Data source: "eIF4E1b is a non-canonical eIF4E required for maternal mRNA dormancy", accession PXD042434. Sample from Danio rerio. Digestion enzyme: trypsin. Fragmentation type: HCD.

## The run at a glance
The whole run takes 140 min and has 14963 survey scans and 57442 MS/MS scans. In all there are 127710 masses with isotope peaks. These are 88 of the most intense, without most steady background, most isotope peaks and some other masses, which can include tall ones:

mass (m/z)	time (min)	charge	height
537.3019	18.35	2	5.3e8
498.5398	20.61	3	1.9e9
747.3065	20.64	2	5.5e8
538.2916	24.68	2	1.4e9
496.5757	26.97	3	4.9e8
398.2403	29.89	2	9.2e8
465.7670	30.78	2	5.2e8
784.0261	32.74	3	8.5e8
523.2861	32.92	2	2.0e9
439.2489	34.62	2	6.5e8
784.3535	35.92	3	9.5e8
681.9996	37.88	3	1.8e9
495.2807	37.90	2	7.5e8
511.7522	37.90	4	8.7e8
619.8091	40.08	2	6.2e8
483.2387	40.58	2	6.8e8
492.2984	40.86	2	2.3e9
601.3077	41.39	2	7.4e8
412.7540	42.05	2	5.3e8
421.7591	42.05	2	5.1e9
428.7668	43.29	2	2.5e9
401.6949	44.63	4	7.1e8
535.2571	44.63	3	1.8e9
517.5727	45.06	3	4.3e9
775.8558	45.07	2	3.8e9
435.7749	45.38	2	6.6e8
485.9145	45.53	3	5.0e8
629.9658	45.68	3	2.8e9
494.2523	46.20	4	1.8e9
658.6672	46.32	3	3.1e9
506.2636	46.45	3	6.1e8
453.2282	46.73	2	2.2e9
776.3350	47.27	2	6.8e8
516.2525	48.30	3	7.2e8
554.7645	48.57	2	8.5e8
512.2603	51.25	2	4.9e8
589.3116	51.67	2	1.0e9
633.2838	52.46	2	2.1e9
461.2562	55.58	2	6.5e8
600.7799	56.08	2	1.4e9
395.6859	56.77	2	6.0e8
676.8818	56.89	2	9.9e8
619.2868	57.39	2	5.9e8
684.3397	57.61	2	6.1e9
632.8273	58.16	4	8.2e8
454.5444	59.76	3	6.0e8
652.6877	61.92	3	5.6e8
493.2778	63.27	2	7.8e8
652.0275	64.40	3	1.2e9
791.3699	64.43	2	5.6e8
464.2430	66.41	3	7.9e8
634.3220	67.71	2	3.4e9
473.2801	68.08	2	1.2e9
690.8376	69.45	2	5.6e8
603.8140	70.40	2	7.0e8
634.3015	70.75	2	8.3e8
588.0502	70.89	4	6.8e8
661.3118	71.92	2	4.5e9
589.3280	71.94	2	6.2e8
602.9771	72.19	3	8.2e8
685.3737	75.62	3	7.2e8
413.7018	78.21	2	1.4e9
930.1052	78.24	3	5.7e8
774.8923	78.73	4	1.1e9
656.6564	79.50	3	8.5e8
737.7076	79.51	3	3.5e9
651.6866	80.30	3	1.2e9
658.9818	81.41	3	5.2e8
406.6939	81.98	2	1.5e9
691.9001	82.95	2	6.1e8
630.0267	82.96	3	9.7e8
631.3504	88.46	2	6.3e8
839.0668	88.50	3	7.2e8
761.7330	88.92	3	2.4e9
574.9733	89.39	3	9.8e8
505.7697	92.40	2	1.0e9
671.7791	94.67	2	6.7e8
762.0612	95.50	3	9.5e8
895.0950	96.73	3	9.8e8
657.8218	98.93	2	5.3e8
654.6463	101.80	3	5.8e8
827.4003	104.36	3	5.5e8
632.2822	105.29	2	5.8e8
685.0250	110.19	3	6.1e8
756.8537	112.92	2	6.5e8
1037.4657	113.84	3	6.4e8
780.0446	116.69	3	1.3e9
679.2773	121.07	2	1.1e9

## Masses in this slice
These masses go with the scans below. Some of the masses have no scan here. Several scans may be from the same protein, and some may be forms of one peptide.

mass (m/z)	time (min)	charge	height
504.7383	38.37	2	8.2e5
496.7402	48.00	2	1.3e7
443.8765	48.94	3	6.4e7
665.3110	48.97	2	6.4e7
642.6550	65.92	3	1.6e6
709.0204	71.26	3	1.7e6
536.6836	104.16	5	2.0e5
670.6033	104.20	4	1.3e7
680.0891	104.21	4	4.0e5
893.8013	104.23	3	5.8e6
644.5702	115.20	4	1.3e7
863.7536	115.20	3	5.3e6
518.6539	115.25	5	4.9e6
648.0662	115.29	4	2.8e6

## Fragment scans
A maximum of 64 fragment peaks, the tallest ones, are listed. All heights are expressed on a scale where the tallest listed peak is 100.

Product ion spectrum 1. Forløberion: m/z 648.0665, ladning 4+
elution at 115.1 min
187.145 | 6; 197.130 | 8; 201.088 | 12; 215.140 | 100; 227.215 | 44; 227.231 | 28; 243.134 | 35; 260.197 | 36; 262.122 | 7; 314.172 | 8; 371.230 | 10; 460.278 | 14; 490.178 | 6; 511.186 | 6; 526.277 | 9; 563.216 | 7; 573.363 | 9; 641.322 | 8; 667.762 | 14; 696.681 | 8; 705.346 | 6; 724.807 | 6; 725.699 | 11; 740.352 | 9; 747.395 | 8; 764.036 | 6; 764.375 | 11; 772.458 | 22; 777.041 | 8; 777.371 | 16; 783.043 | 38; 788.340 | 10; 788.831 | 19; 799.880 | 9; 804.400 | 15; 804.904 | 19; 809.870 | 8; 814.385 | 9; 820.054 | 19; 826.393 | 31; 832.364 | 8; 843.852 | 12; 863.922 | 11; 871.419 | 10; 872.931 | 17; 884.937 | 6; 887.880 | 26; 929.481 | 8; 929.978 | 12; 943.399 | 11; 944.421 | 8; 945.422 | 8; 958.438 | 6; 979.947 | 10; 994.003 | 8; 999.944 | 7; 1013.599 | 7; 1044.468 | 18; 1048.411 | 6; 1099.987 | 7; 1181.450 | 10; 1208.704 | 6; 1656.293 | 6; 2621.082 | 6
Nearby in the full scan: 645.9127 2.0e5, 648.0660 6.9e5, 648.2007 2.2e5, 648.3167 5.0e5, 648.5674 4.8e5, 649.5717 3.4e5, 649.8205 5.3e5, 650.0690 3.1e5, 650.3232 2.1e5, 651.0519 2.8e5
Top hit: LEGDSTELHDQIAELQAQIAELK, carrying a calcium ion in place of two protons (+37.947 Da) at an undetermined site
Confidence in the match: fairly high
Fragment ions: 260.197 is y_2, 460.278 is y_4, 573.363 is y_5, 772.458 is y_7, 1013.599 is y_9, 804.400 is y_14++, 872.931 is y_15++, 929.481 is y_16++, 994.003 is y_17++, 696.681 is y_18+++, 725.699 is y_19+++, 764.036 is y_20+++, 783.043 is y_21+++, 243.134 is b_2, 788.831 is b_14++, 371.230 is y_3-H2O, 863.922 is y_15-H2O++, 999.944 is b_18-H2O++, 215.140 is a_2, 201.088 is AE internal, 314.172 is IAE internal, 764.375 is y_20+++ iso1, 804.904 is y_14++ iso1, 929.978 is y_16++ iso1

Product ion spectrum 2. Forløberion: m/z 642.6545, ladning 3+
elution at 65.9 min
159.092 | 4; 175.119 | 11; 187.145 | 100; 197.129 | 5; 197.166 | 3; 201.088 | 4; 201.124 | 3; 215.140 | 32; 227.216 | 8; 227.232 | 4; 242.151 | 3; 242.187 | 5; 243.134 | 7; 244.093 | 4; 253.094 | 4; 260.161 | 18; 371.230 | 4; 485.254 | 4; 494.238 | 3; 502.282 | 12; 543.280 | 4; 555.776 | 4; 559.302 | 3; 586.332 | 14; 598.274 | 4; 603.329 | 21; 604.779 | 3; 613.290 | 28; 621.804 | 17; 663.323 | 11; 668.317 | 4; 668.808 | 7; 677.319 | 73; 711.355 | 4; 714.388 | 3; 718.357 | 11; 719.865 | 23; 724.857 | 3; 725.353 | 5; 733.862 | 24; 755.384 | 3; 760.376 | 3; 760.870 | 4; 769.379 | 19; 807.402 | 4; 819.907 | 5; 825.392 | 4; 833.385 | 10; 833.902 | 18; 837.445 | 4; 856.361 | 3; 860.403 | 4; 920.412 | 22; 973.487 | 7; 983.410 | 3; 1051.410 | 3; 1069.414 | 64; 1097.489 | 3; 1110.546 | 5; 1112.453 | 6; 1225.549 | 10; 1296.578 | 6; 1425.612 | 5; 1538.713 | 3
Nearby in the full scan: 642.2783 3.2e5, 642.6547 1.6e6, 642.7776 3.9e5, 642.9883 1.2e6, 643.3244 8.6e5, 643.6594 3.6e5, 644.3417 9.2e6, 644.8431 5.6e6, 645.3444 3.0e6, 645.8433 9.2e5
Top hit: KLEGDSTELHDQIAELQ
Confidence in the match: high
Fragment ions: 260.161 is y_2, 242.187 is b_2, 371.230 is b_3, 543.280 is b_5, 860.403 is b_8, 973.487 is b_9, 1110.546 is b_10, 555.776 is b_10++, 613.290 is b_11++, 677.319 is b_12++, 733.862 is b_13++, 769.379 is b_14++, 833.902 is b_15++, 242.151 is y_2-H2O, 243.134 is y_2-NH3, 1538.713 is y_14-NH3, 604.779 is b_11-NH3++, 668.317 is b_12-H2O++, 668.808 is b_12-NH3++, 724.857 is b_13-H2O++, 725.353 is b_13-NH3++, 760.376 is b_14-H2O++, 760.870 is b_14-NH3++, 825.392 is b_15-NH3++, 494.238 is LHDQ internal

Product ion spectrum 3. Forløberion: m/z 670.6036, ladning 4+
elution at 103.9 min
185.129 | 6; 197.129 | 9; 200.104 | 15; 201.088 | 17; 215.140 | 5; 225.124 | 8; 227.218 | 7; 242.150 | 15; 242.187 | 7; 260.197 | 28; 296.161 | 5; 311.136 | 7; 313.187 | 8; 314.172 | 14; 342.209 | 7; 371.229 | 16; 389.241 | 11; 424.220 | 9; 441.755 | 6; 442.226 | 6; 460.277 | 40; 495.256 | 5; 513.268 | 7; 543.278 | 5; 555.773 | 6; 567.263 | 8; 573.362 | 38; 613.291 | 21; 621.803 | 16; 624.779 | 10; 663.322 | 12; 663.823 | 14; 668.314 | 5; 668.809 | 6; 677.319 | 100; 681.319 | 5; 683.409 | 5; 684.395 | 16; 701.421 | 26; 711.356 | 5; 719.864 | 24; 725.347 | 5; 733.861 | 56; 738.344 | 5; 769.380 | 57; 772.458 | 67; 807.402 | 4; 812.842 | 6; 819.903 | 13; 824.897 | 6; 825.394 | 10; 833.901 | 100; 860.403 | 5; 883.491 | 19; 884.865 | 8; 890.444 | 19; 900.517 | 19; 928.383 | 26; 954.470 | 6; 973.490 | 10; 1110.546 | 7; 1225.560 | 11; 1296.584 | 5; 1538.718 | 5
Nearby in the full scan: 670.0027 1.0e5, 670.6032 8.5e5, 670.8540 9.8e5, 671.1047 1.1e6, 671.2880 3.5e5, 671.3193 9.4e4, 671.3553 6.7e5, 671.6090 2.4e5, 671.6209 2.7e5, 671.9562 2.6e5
Compared with scan 2, the neutral mass is about 753.44 Da heavier. The peaks in common include scan 2's b_9, b_10, b_10++, b_11++, b_12++, b_13++, b_14++ and b_15++.
Top hit: KLEGDSTELHDQIAELQAQIAELK
Confidence in the match: high
Fragment ions: 260.197 is y_2, 389.241 is y_3, 460.277 is y_4, 573.362 is y_5, 701.421 is y_6, 772.458 is y_7, 900.517 is y_8, 242.187 is b_2, 371.229 is b_3, 543.278 is b_5, 860.403 is b_8, 973.490 is b_9, 1110.546 is b_10, 555.773 is b_10++, 613.291 is b_11++, 677.319 is b_12++, 733.861 is b_13++, 769.380 is b_14++, 833.901 is b_15++, 890.444 is b_16++, 954.470 is b_17++, 807.402 is b_22+++, 683.409 is y_6-H2O, 684.395 is y_6-NH3, 342.209 is y_6-H2O++, 883.491 is y_8-NH3, 441.755 is y_8-H2O++, 668.314 is b_12-H2O++, 668.809 is b_12-NH3++, 725.347 is b_13-NH3++, 824.897 is b_15-H2O++, 825.394 is b_15-NH3++, 185.129 is IA internal, 200.104 is QA internal, 201.088 is AE internal, 242.150 is QI internal, 296.161 is IAE-H2O internal, 313.187 is QIA internal, 314.172 is IAE internal

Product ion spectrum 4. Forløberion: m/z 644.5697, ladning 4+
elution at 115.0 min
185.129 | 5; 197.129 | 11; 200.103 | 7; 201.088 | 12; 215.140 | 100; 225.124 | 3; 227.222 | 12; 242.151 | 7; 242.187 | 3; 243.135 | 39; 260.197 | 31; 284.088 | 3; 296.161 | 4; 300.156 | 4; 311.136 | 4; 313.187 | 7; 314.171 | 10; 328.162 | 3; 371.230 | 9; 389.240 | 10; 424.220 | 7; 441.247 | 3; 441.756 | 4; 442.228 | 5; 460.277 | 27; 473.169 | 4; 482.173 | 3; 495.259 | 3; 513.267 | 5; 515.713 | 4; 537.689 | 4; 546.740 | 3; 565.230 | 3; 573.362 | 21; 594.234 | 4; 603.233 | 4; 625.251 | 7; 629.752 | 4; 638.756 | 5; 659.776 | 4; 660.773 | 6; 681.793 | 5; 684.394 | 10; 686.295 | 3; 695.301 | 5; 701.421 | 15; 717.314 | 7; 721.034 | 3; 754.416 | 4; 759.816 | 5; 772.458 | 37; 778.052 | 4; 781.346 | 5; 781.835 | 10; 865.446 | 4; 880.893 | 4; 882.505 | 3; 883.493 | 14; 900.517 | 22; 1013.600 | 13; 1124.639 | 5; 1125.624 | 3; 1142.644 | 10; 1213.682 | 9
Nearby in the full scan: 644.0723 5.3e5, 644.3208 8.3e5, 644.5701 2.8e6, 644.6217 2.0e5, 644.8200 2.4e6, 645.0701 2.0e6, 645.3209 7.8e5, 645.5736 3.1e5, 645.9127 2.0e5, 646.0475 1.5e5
Compared with scan 1, the neutral mass is about 13.99 Da lighter. The peaks in common include that scan's b_2, y_2, y_4, y_5, y_7 and y_9. Moved by the same mass, divided by the ion's charge: scan 1's b_14++ to 781.835, y_19+++ to 721.034.
Top hit: LEGDSTELHDQIAELQAQIAELK plus an aluminium ion in place of three protons (+23.958 Da), site not determined
Confidence in the match: fairly high
Fragment ions: 260.197 is y_2, 389.240 is y_3, 460.277 is y_4, 573.362 is y_5, 701.421 is y_6, 772.458 is y_7, 900.517 is y_8, 1013.600 is y_9, 1142.644 is y_10, 1213.682 is y_11, 721.034 is y_19+++, 243.135 is b_2, 300.156 is b_3, 625.251 is b_11++, 681.793 is b_12++, 717.314 is b_13++, 781.835 is b_14++, 242.187 is y_2-H2O, 371.230 is y_3-H2O, 684.394 is y_6-NH3, 882.505 is y_8-H2O, 883.493 is y_8-NH3, 441.756 is y_8-H2O++, 1124.639 is y_10-H2O, 1125.624 is y_10-NH3, 225.124 is b_2-H2O, 215.140 is a_2, 185.129 is IA internal, 200.103 is QA internal, 201.088 is AE internal, 242.151 is QI internal, 296.161 is IAE-H2O internal, 313.187 is QIA internal, 314.171 is IAE internal, 328.162 is QAQ internal, 441.247 is LQAQ internal, 442.228 is QIAE internal

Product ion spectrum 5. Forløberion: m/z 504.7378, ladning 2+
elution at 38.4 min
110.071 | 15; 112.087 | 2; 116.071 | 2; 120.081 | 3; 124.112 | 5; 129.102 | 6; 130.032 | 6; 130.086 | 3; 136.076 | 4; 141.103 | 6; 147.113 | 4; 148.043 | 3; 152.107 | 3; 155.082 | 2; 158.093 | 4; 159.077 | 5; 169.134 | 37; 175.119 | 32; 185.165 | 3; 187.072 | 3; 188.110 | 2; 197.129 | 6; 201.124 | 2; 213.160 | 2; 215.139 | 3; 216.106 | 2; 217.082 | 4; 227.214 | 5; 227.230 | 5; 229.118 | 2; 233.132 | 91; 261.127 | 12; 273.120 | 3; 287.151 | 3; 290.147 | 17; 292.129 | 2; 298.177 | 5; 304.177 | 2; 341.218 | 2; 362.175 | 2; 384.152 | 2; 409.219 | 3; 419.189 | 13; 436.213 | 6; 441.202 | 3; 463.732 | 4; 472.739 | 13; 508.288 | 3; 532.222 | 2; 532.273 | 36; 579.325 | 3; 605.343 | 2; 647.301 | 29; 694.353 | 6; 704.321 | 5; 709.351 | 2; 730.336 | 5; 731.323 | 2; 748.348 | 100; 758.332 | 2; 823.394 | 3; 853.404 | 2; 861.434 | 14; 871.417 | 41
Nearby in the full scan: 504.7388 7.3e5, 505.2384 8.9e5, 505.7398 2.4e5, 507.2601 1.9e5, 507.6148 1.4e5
Top hit: M[Oxidation]ITDLEDR
Confidence in the match: high
Fragment ions: 175.119 is y_1, 290.147 is y_2, 419.189 is y_3, 532.273 is y_4, 647.301 is y_5, 748.348 is y_6, 861.434 is y_7, 261.127 is b_2, 362.175 is b_3, 158.093 is y_1-NH3, 273.120 is y_2-NH3, 730.336 is y_6-H2O, 731.323 is y_6-NH3, 197.129 is b_2-CH4SO, 298.177 is b_3-CH4SO, 233.132 is a_2, 472.739 is p-CH4SO++, 201.124 is DL-CO internal, 215.139 is IT internal, 217.082 is TD internal, 229.118 is DL internal, 112.087 is immonium R-NH3

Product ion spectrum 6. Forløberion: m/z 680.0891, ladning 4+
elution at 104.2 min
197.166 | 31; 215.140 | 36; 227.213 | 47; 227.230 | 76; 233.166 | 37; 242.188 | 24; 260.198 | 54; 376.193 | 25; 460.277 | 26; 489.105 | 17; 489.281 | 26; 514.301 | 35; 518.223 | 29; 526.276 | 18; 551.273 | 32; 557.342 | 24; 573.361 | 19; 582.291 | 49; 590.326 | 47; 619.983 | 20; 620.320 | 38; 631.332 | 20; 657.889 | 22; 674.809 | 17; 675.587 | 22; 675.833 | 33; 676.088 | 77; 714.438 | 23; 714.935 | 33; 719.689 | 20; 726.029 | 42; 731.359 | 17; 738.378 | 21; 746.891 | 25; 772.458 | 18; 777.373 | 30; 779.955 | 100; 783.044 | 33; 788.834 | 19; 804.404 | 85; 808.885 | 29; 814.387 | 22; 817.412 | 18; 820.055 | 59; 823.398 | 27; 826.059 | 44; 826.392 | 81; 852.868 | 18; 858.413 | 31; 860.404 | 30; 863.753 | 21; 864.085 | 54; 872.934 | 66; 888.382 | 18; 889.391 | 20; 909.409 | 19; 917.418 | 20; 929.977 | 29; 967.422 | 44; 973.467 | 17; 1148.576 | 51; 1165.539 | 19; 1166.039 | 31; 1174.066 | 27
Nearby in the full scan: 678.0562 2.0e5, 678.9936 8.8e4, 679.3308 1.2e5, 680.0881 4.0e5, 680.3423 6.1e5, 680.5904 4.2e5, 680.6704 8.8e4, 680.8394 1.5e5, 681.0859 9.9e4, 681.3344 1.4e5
Relative to scan 3, this peptide measures about 37.94 Da heavier. Recurring here: that scan's b_2, b_8, y_2, y_4, y_5 and y_7. Moved by the same mass, divided by the ion's charge: that scan's b_15++ to 852.868, b_22+++ to 820.055.
Top hit: KLEGDSTELHDQIAELQAQIAELK plus a calcium ion in place of two protons (+37.947 Da), site not determined
Confidence in the match: fairly high
Fragment ions: 260.198 is y_2, 460.277 is y_4, 573.361 is y_5, 772.458 is y_7, 746.891 is y_13++, 804.404 is y_14++, 872.934 is y_15++, 582.291 is y_15+++, 619.983 is y_16+++, 1174.066 is y_21++, 783.044 is y_21+++, 826.059 is y_22+++, 863.753 is y_23+++, 242.188 is b_2, 731.359 is b_7, 860.404 is b_8, 852.868 is b_15++, 820.055 is b_22+++, 738.378 is y_13-NH3++, 1165.539 is y_21-NH3++, 675.587 is p-H2O++++, 675.833 is p-NH3++++, 620.320 is y_16+++ iso1, 676.088 is p-NH3++++ iso1, 826.392 is y_22+++ iso1, 864.085 is y_23+++ iso1, 1166.039 is y_21-NH3++ iso1

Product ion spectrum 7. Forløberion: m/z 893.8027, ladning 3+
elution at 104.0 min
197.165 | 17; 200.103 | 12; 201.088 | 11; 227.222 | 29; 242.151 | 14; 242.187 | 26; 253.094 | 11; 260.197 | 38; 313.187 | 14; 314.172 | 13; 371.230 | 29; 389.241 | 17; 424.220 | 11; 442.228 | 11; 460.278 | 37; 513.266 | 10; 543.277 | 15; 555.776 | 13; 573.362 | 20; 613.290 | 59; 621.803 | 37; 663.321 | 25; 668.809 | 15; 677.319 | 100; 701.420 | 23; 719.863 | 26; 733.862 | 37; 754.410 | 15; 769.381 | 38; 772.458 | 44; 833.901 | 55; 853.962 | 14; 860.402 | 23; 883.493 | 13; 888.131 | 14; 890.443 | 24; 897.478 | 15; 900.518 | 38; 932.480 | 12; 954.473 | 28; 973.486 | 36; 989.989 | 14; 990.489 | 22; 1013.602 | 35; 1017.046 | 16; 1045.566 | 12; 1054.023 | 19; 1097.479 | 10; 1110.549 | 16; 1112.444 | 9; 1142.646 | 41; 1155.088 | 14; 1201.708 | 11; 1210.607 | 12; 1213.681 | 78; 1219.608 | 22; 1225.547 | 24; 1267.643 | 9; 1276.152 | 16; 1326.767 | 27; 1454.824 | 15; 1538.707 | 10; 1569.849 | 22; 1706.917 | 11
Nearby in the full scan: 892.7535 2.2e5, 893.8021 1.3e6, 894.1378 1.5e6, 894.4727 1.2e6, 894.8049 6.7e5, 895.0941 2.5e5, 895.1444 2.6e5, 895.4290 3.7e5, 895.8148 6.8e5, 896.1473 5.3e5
Same neutral mass as scan 3, at another charge and at about the same time. Shared peaks include that scan's b_17++, y_2, y_3, y_4, y_5, y_6, y_7 and y_8.
Top hit: KLEGDSTELHDQIAELQAQIAELK
Confidence in the match: high
Fragment ions: 260.197 is y_2, 389.241 is y_3, 460.278 is y_4, 573.362 is y_5, 701.420 is y_6, 772.458 is y_7, 900.518 is y_8, 1013.602 is y_9, 1142.646 is y_10, 1213.681 is y_11, 1326.767 is y_12, 1454.824 is y_13, 1569.849 is y_14, 1706.917 is y_15, 853.962 is y_15++, 1155.088 is y_21++, 1219.608 is y_22++, 1276.152 is y_23++, 242.187 is b_2, 371.230 is b_3, 543.277 is b_5, 860.402 is b_8, 973.486 is b_9, 1110.549 is b_10, 555.776 is b_10++, 613.290 is b_11++, 677.319 is b_12++, 733.862 is b_13++, 769.381 is b_14++, 833.901 is b_15++, 890.443 is b_16++, 954.473 is b_17++, 989.989 is b_18++, 1054.023 is b_19++, 1210.607 is b_22++, 883.493 is y_8-NH3, 1267.643 is y_23-NH3++, 668.809 is b_12-NH3++, 888.131 is p-NH3+++, 200.103 is QA internal, 201.088 is AE internal, 242.151 is QI internal, 253.094 is HD internal, 313.187 is QIA internal, 314.172 is IAE internal, 442.228 is QIAE internal, 990.489 is b_18++ iso1

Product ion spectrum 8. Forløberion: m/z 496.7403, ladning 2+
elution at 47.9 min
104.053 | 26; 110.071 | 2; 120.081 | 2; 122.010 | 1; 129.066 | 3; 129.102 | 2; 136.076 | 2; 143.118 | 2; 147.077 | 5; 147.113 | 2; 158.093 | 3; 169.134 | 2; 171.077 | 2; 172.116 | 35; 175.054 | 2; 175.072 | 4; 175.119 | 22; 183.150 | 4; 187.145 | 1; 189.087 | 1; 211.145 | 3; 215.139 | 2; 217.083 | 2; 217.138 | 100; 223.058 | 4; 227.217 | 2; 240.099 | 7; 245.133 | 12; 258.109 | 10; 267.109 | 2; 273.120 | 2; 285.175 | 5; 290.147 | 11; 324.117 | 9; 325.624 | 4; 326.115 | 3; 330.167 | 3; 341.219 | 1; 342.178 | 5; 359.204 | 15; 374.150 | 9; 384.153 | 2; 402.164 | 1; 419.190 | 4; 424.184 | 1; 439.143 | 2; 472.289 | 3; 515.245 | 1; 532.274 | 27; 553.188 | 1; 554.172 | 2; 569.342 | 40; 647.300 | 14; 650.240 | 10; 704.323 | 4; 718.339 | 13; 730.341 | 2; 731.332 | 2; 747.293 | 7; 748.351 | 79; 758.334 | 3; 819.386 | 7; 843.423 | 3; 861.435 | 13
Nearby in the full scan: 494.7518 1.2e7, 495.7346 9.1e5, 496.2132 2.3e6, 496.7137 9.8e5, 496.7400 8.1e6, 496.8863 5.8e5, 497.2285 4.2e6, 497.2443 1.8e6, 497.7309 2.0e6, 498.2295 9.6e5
Against scan 5, the neutral mass is about 16.00 Da lighter. Shared peaks include that scan's y_1, y_2, y_3, y_4, y_5, y_6 and y_7. Shifted by that mass: scan 5's b_2 to 245.133.
Top hit: MITDLEDR
Confidence in the match: high
Fragment ions: 175.119 is y_1, 290.147 is y_2, 419.190 is y_3, 532.274 is y_4, 647.300 is y_5, 748.351 is y_6, 861.435 is y_7, 245.133 is b_2, 158.093 is y_1-NH3, 273.120 is y_2-NH3, 402.164 is y_3-NH3, 515.245 is y_4-NH3, 730.341 is y_6-H2O, 843.423 is y_7-H2O, 217.138 is a_2, 187.145 is IT-CO internal, 189.087 is TD-CO internal, 215.139 is IT internal, 217.083 is TD internal, 330.167 is ITD internal, 104.053 is immonium M

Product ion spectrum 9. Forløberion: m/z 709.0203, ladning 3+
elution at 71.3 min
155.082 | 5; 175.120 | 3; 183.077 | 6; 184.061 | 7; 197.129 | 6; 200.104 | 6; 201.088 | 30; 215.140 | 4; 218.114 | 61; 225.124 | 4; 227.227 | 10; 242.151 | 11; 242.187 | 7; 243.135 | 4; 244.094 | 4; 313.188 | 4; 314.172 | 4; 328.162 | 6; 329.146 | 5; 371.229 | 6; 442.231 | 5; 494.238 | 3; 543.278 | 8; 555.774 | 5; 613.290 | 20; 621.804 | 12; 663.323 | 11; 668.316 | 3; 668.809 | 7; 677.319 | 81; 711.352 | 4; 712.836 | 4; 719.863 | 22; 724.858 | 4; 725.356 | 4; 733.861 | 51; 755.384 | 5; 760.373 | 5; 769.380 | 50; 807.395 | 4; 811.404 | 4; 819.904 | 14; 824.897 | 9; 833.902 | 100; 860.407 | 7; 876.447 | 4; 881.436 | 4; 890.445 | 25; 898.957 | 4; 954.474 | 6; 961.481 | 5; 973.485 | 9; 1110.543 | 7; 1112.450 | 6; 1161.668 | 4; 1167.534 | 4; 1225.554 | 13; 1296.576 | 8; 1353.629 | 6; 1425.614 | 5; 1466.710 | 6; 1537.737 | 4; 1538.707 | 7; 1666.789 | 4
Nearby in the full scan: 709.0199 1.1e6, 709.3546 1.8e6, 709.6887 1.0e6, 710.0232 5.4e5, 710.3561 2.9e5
Compared with scan 2, this peptide measures about 199.10 Da heavier. The peaks in common include scan 2's b_9, b_10, b_10++, b_11++, b_12++, b_13++, b_14++ and b_15++.
Top hit: KLEGDSTELHDQIAELQAQ
Confidence in the match: high
Fragment ions: 218.114 is y_2, 242.187 is b_2, 371.229 is b_3, 543.278 is b_5, 860.407 is b_8, 973.485 is b_9, 1110.543 is b_10, 555.774 is b_10++, 613.290 is b_11++, 1353.629 is b_12, 677.319 is b_12++, 1466.710 is b_13, 733.861 is b_13++, 769.380 is b_14++, 1666.789 is b_15, 833.902 is b_15++, 890.445 is b_16++, 954.474 is b_17++, 200.104 is y_2-H2O, 201.088 is y_2-NH3, 328.162 is y_3-H2O, 329.146 is y_3-NH3, 442.231 is y_4-NH3, 668.316 is b_12-H2O++, 668.809 is b_12-NH3++, 724.858 is b_13-H2O++, 760.373 is b_14-H2O++, 824.897 is b_15-H2O++, 881.436 is b_16-H2O++, 215.140 is LE-CO internal, 225.124 is LE-H2O internal, 242.151 is QI internal, 243.135 is LE internal, 244.094 is DQ internal, 313.188 is QIA internal, 314.172 is IAE internal, 494.238 is LHDQ internal, 725.356 is b_13-H2O++ iso1

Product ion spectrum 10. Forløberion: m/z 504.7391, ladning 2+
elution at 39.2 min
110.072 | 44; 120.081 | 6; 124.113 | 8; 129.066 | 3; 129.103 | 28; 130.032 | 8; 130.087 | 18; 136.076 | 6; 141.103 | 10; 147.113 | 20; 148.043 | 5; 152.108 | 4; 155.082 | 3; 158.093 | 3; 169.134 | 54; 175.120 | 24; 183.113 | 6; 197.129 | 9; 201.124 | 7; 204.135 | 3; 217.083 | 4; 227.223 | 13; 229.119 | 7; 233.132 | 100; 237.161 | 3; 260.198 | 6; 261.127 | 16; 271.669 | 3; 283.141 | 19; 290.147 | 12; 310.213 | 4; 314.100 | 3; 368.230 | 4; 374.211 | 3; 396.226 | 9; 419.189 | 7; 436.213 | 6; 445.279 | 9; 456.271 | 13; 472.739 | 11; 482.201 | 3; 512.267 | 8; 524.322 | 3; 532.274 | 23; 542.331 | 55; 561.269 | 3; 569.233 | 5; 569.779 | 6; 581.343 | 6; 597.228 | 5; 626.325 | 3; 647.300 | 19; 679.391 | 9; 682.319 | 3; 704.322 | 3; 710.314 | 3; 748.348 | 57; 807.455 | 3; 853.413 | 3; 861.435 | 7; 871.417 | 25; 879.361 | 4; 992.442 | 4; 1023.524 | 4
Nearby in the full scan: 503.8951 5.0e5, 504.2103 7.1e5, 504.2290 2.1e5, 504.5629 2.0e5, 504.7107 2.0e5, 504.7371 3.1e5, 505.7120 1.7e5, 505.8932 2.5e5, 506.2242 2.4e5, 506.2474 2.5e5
The same precursor as scan 5. Shared peaks include that scan's b_2, y_1, y_2, y_3, y_4, y_5, y_6 and y_7.
Top hit: M[Oxidation]ITDLEDR
Confidence in the match: high
Fragment ions: 175.120 is y_1, 290.147 is y_2, 419.189 is y_3, 532.274 is y_4, 647.300 is y_5, 748.348 is y_6, 861.435 is y_7, 261.127 is b_2, 158.093 is y_1-NH3, 197.129 is b_2-CH4SO, 233.132 is a_2, 472.739 is p-CH4SO++

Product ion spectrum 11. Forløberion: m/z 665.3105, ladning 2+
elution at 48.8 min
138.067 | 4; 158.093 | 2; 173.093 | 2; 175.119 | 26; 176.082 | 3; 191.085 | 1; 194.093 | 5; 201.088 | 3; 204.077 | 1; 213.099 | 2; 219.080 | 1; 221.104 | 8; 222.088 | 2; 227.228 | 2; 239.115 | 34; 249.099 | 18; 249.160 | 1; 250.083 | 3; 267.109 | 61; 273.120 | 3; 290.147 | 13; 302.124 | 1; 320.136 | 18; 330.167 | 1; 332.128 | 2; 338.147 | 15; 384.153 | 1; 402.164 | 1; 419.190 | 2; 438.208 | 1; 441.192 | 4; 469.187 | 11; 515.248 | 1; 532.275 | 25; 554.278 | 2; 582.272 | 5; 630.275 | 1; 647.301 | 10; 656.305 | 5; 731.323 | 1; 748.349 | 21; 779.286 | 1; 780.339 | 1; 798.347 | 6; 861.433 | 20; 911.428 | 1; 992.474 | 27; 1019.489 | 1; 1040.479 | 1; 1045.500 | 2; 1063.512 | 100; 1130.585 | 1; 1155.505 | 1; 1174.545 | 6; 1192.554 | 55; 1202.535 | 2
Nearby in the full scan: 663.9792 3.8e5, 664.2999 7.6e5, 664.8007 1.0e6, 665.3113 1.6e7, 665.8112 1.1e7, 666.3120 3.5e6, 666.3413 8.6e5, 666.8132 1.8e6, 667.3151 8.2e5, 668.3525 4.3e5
Compared with scan 8, the neutral mass is about 337.14 Da heavier. Recurring here: scan 8's y_1, y_2, y_3, y_4, y_5, y_6 and y_7. Shifted by that mass: scan 8's b_2 to 582.272 (b_5 here).
Top hit: HEAMITDLEDR
Confidence in the match: high
Fragment ions: 175.119 is y_1, 290.147 is y_2, 419.190 is y_3, 532.275 is y_4, 647.301 is y_5, 748.349 is y_6, 861.433 is y_7, 992.474 is y_8, 1063.512 is y_9, 1192.554 is y_10, 267.109 is b_2, 338.147 is b_3, 469.187 is b_4, 582.272 is b_5, 798.347 is b_7, 911.428 is b_8, 1040.479 is b_9, 1155.505 is b_10, 158.093 is y_1-NH3, 273.120 is y_2-NH3, 402.164 is y_3-NH3, 515.248 is y_4-NH3, 630.275 is y_5-NH3, 731.323 is y_6-NH3, 1045.500 is y_9-H2O, 1174.545 is y_10-H2O, 249.099 is b_2-H2O, 320.136 is b_3-H2O, 780.339 is b_7-H2O, 239.115 is a_2, 441.192 is a_4, 554.278 is a_5, 656.305 is p-H2O++, 173.093 is EA-CO internal, 201.088 is EA internal, 330.167 is ITD internal, 332.128 is EAM internal

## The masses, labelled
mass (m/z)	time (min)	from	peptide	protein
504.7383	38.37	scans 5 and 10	M[Oxidation]ITDLEDR	myh9b
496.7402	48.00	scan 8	MITDLEDR	myh9b
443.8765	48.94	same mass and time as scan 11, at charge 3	HEAMITDLEDR	myh9b
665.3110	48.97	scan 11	HEAMITDLEDR	myh9b
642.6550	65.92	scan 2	KLEGDSTELHDQIAELQ	myh9b
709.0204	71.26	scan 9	KLEGDSTELHDQIAELQAQ	myh9b
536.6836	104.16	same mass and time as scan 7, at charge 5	KLEGDSTELHDQIAELQAQIAELK	myh9b
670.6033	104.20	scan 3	KLEGDSTELHDQIAELQAQIAELK	myh9b
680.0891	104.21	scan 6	KLEGDSTELHDQIAELQAQIAELK + a calcium ion in place of two protons (+37.947 Da) (site open)	myh9b
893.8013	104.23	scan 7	KLEGDSTELHDQIAELQAQIAELK	myh9b
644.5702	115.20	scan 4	LEGDSTELHDQIAELQAQIAELK and an aluminium ion in place of three protons (+23.958 Da), position not fixed by the fragments	myh9b
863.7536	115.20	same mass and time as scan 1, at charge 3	LEGDSTELHDQIAELQAQIAELK + a calcium ion in place of two protons (+37.947 Da) (site open)	myh9b
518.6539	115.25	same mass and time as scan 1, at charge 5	LEGDSTELHDQIAELQAQIAELK with a calcium ion in place of two protons (+37.947 Da); the site is not settled	myh9b
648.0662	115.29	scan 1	LEGDSTELHDQIAELQAQIAELK with a calcium ion in place of two protons (+37.947 Da); the site is not settled	myh9b

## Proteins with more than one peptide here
- Scans 1, 2, 3, 4, 5, 6, 7, 8, 9, 10 and 11: 6 peptides of Myosin-9 isoform X1 (myh9b, A0AC58J082). These scans cover residues 1028-1038 and 1055-1078 of its 1960 residues.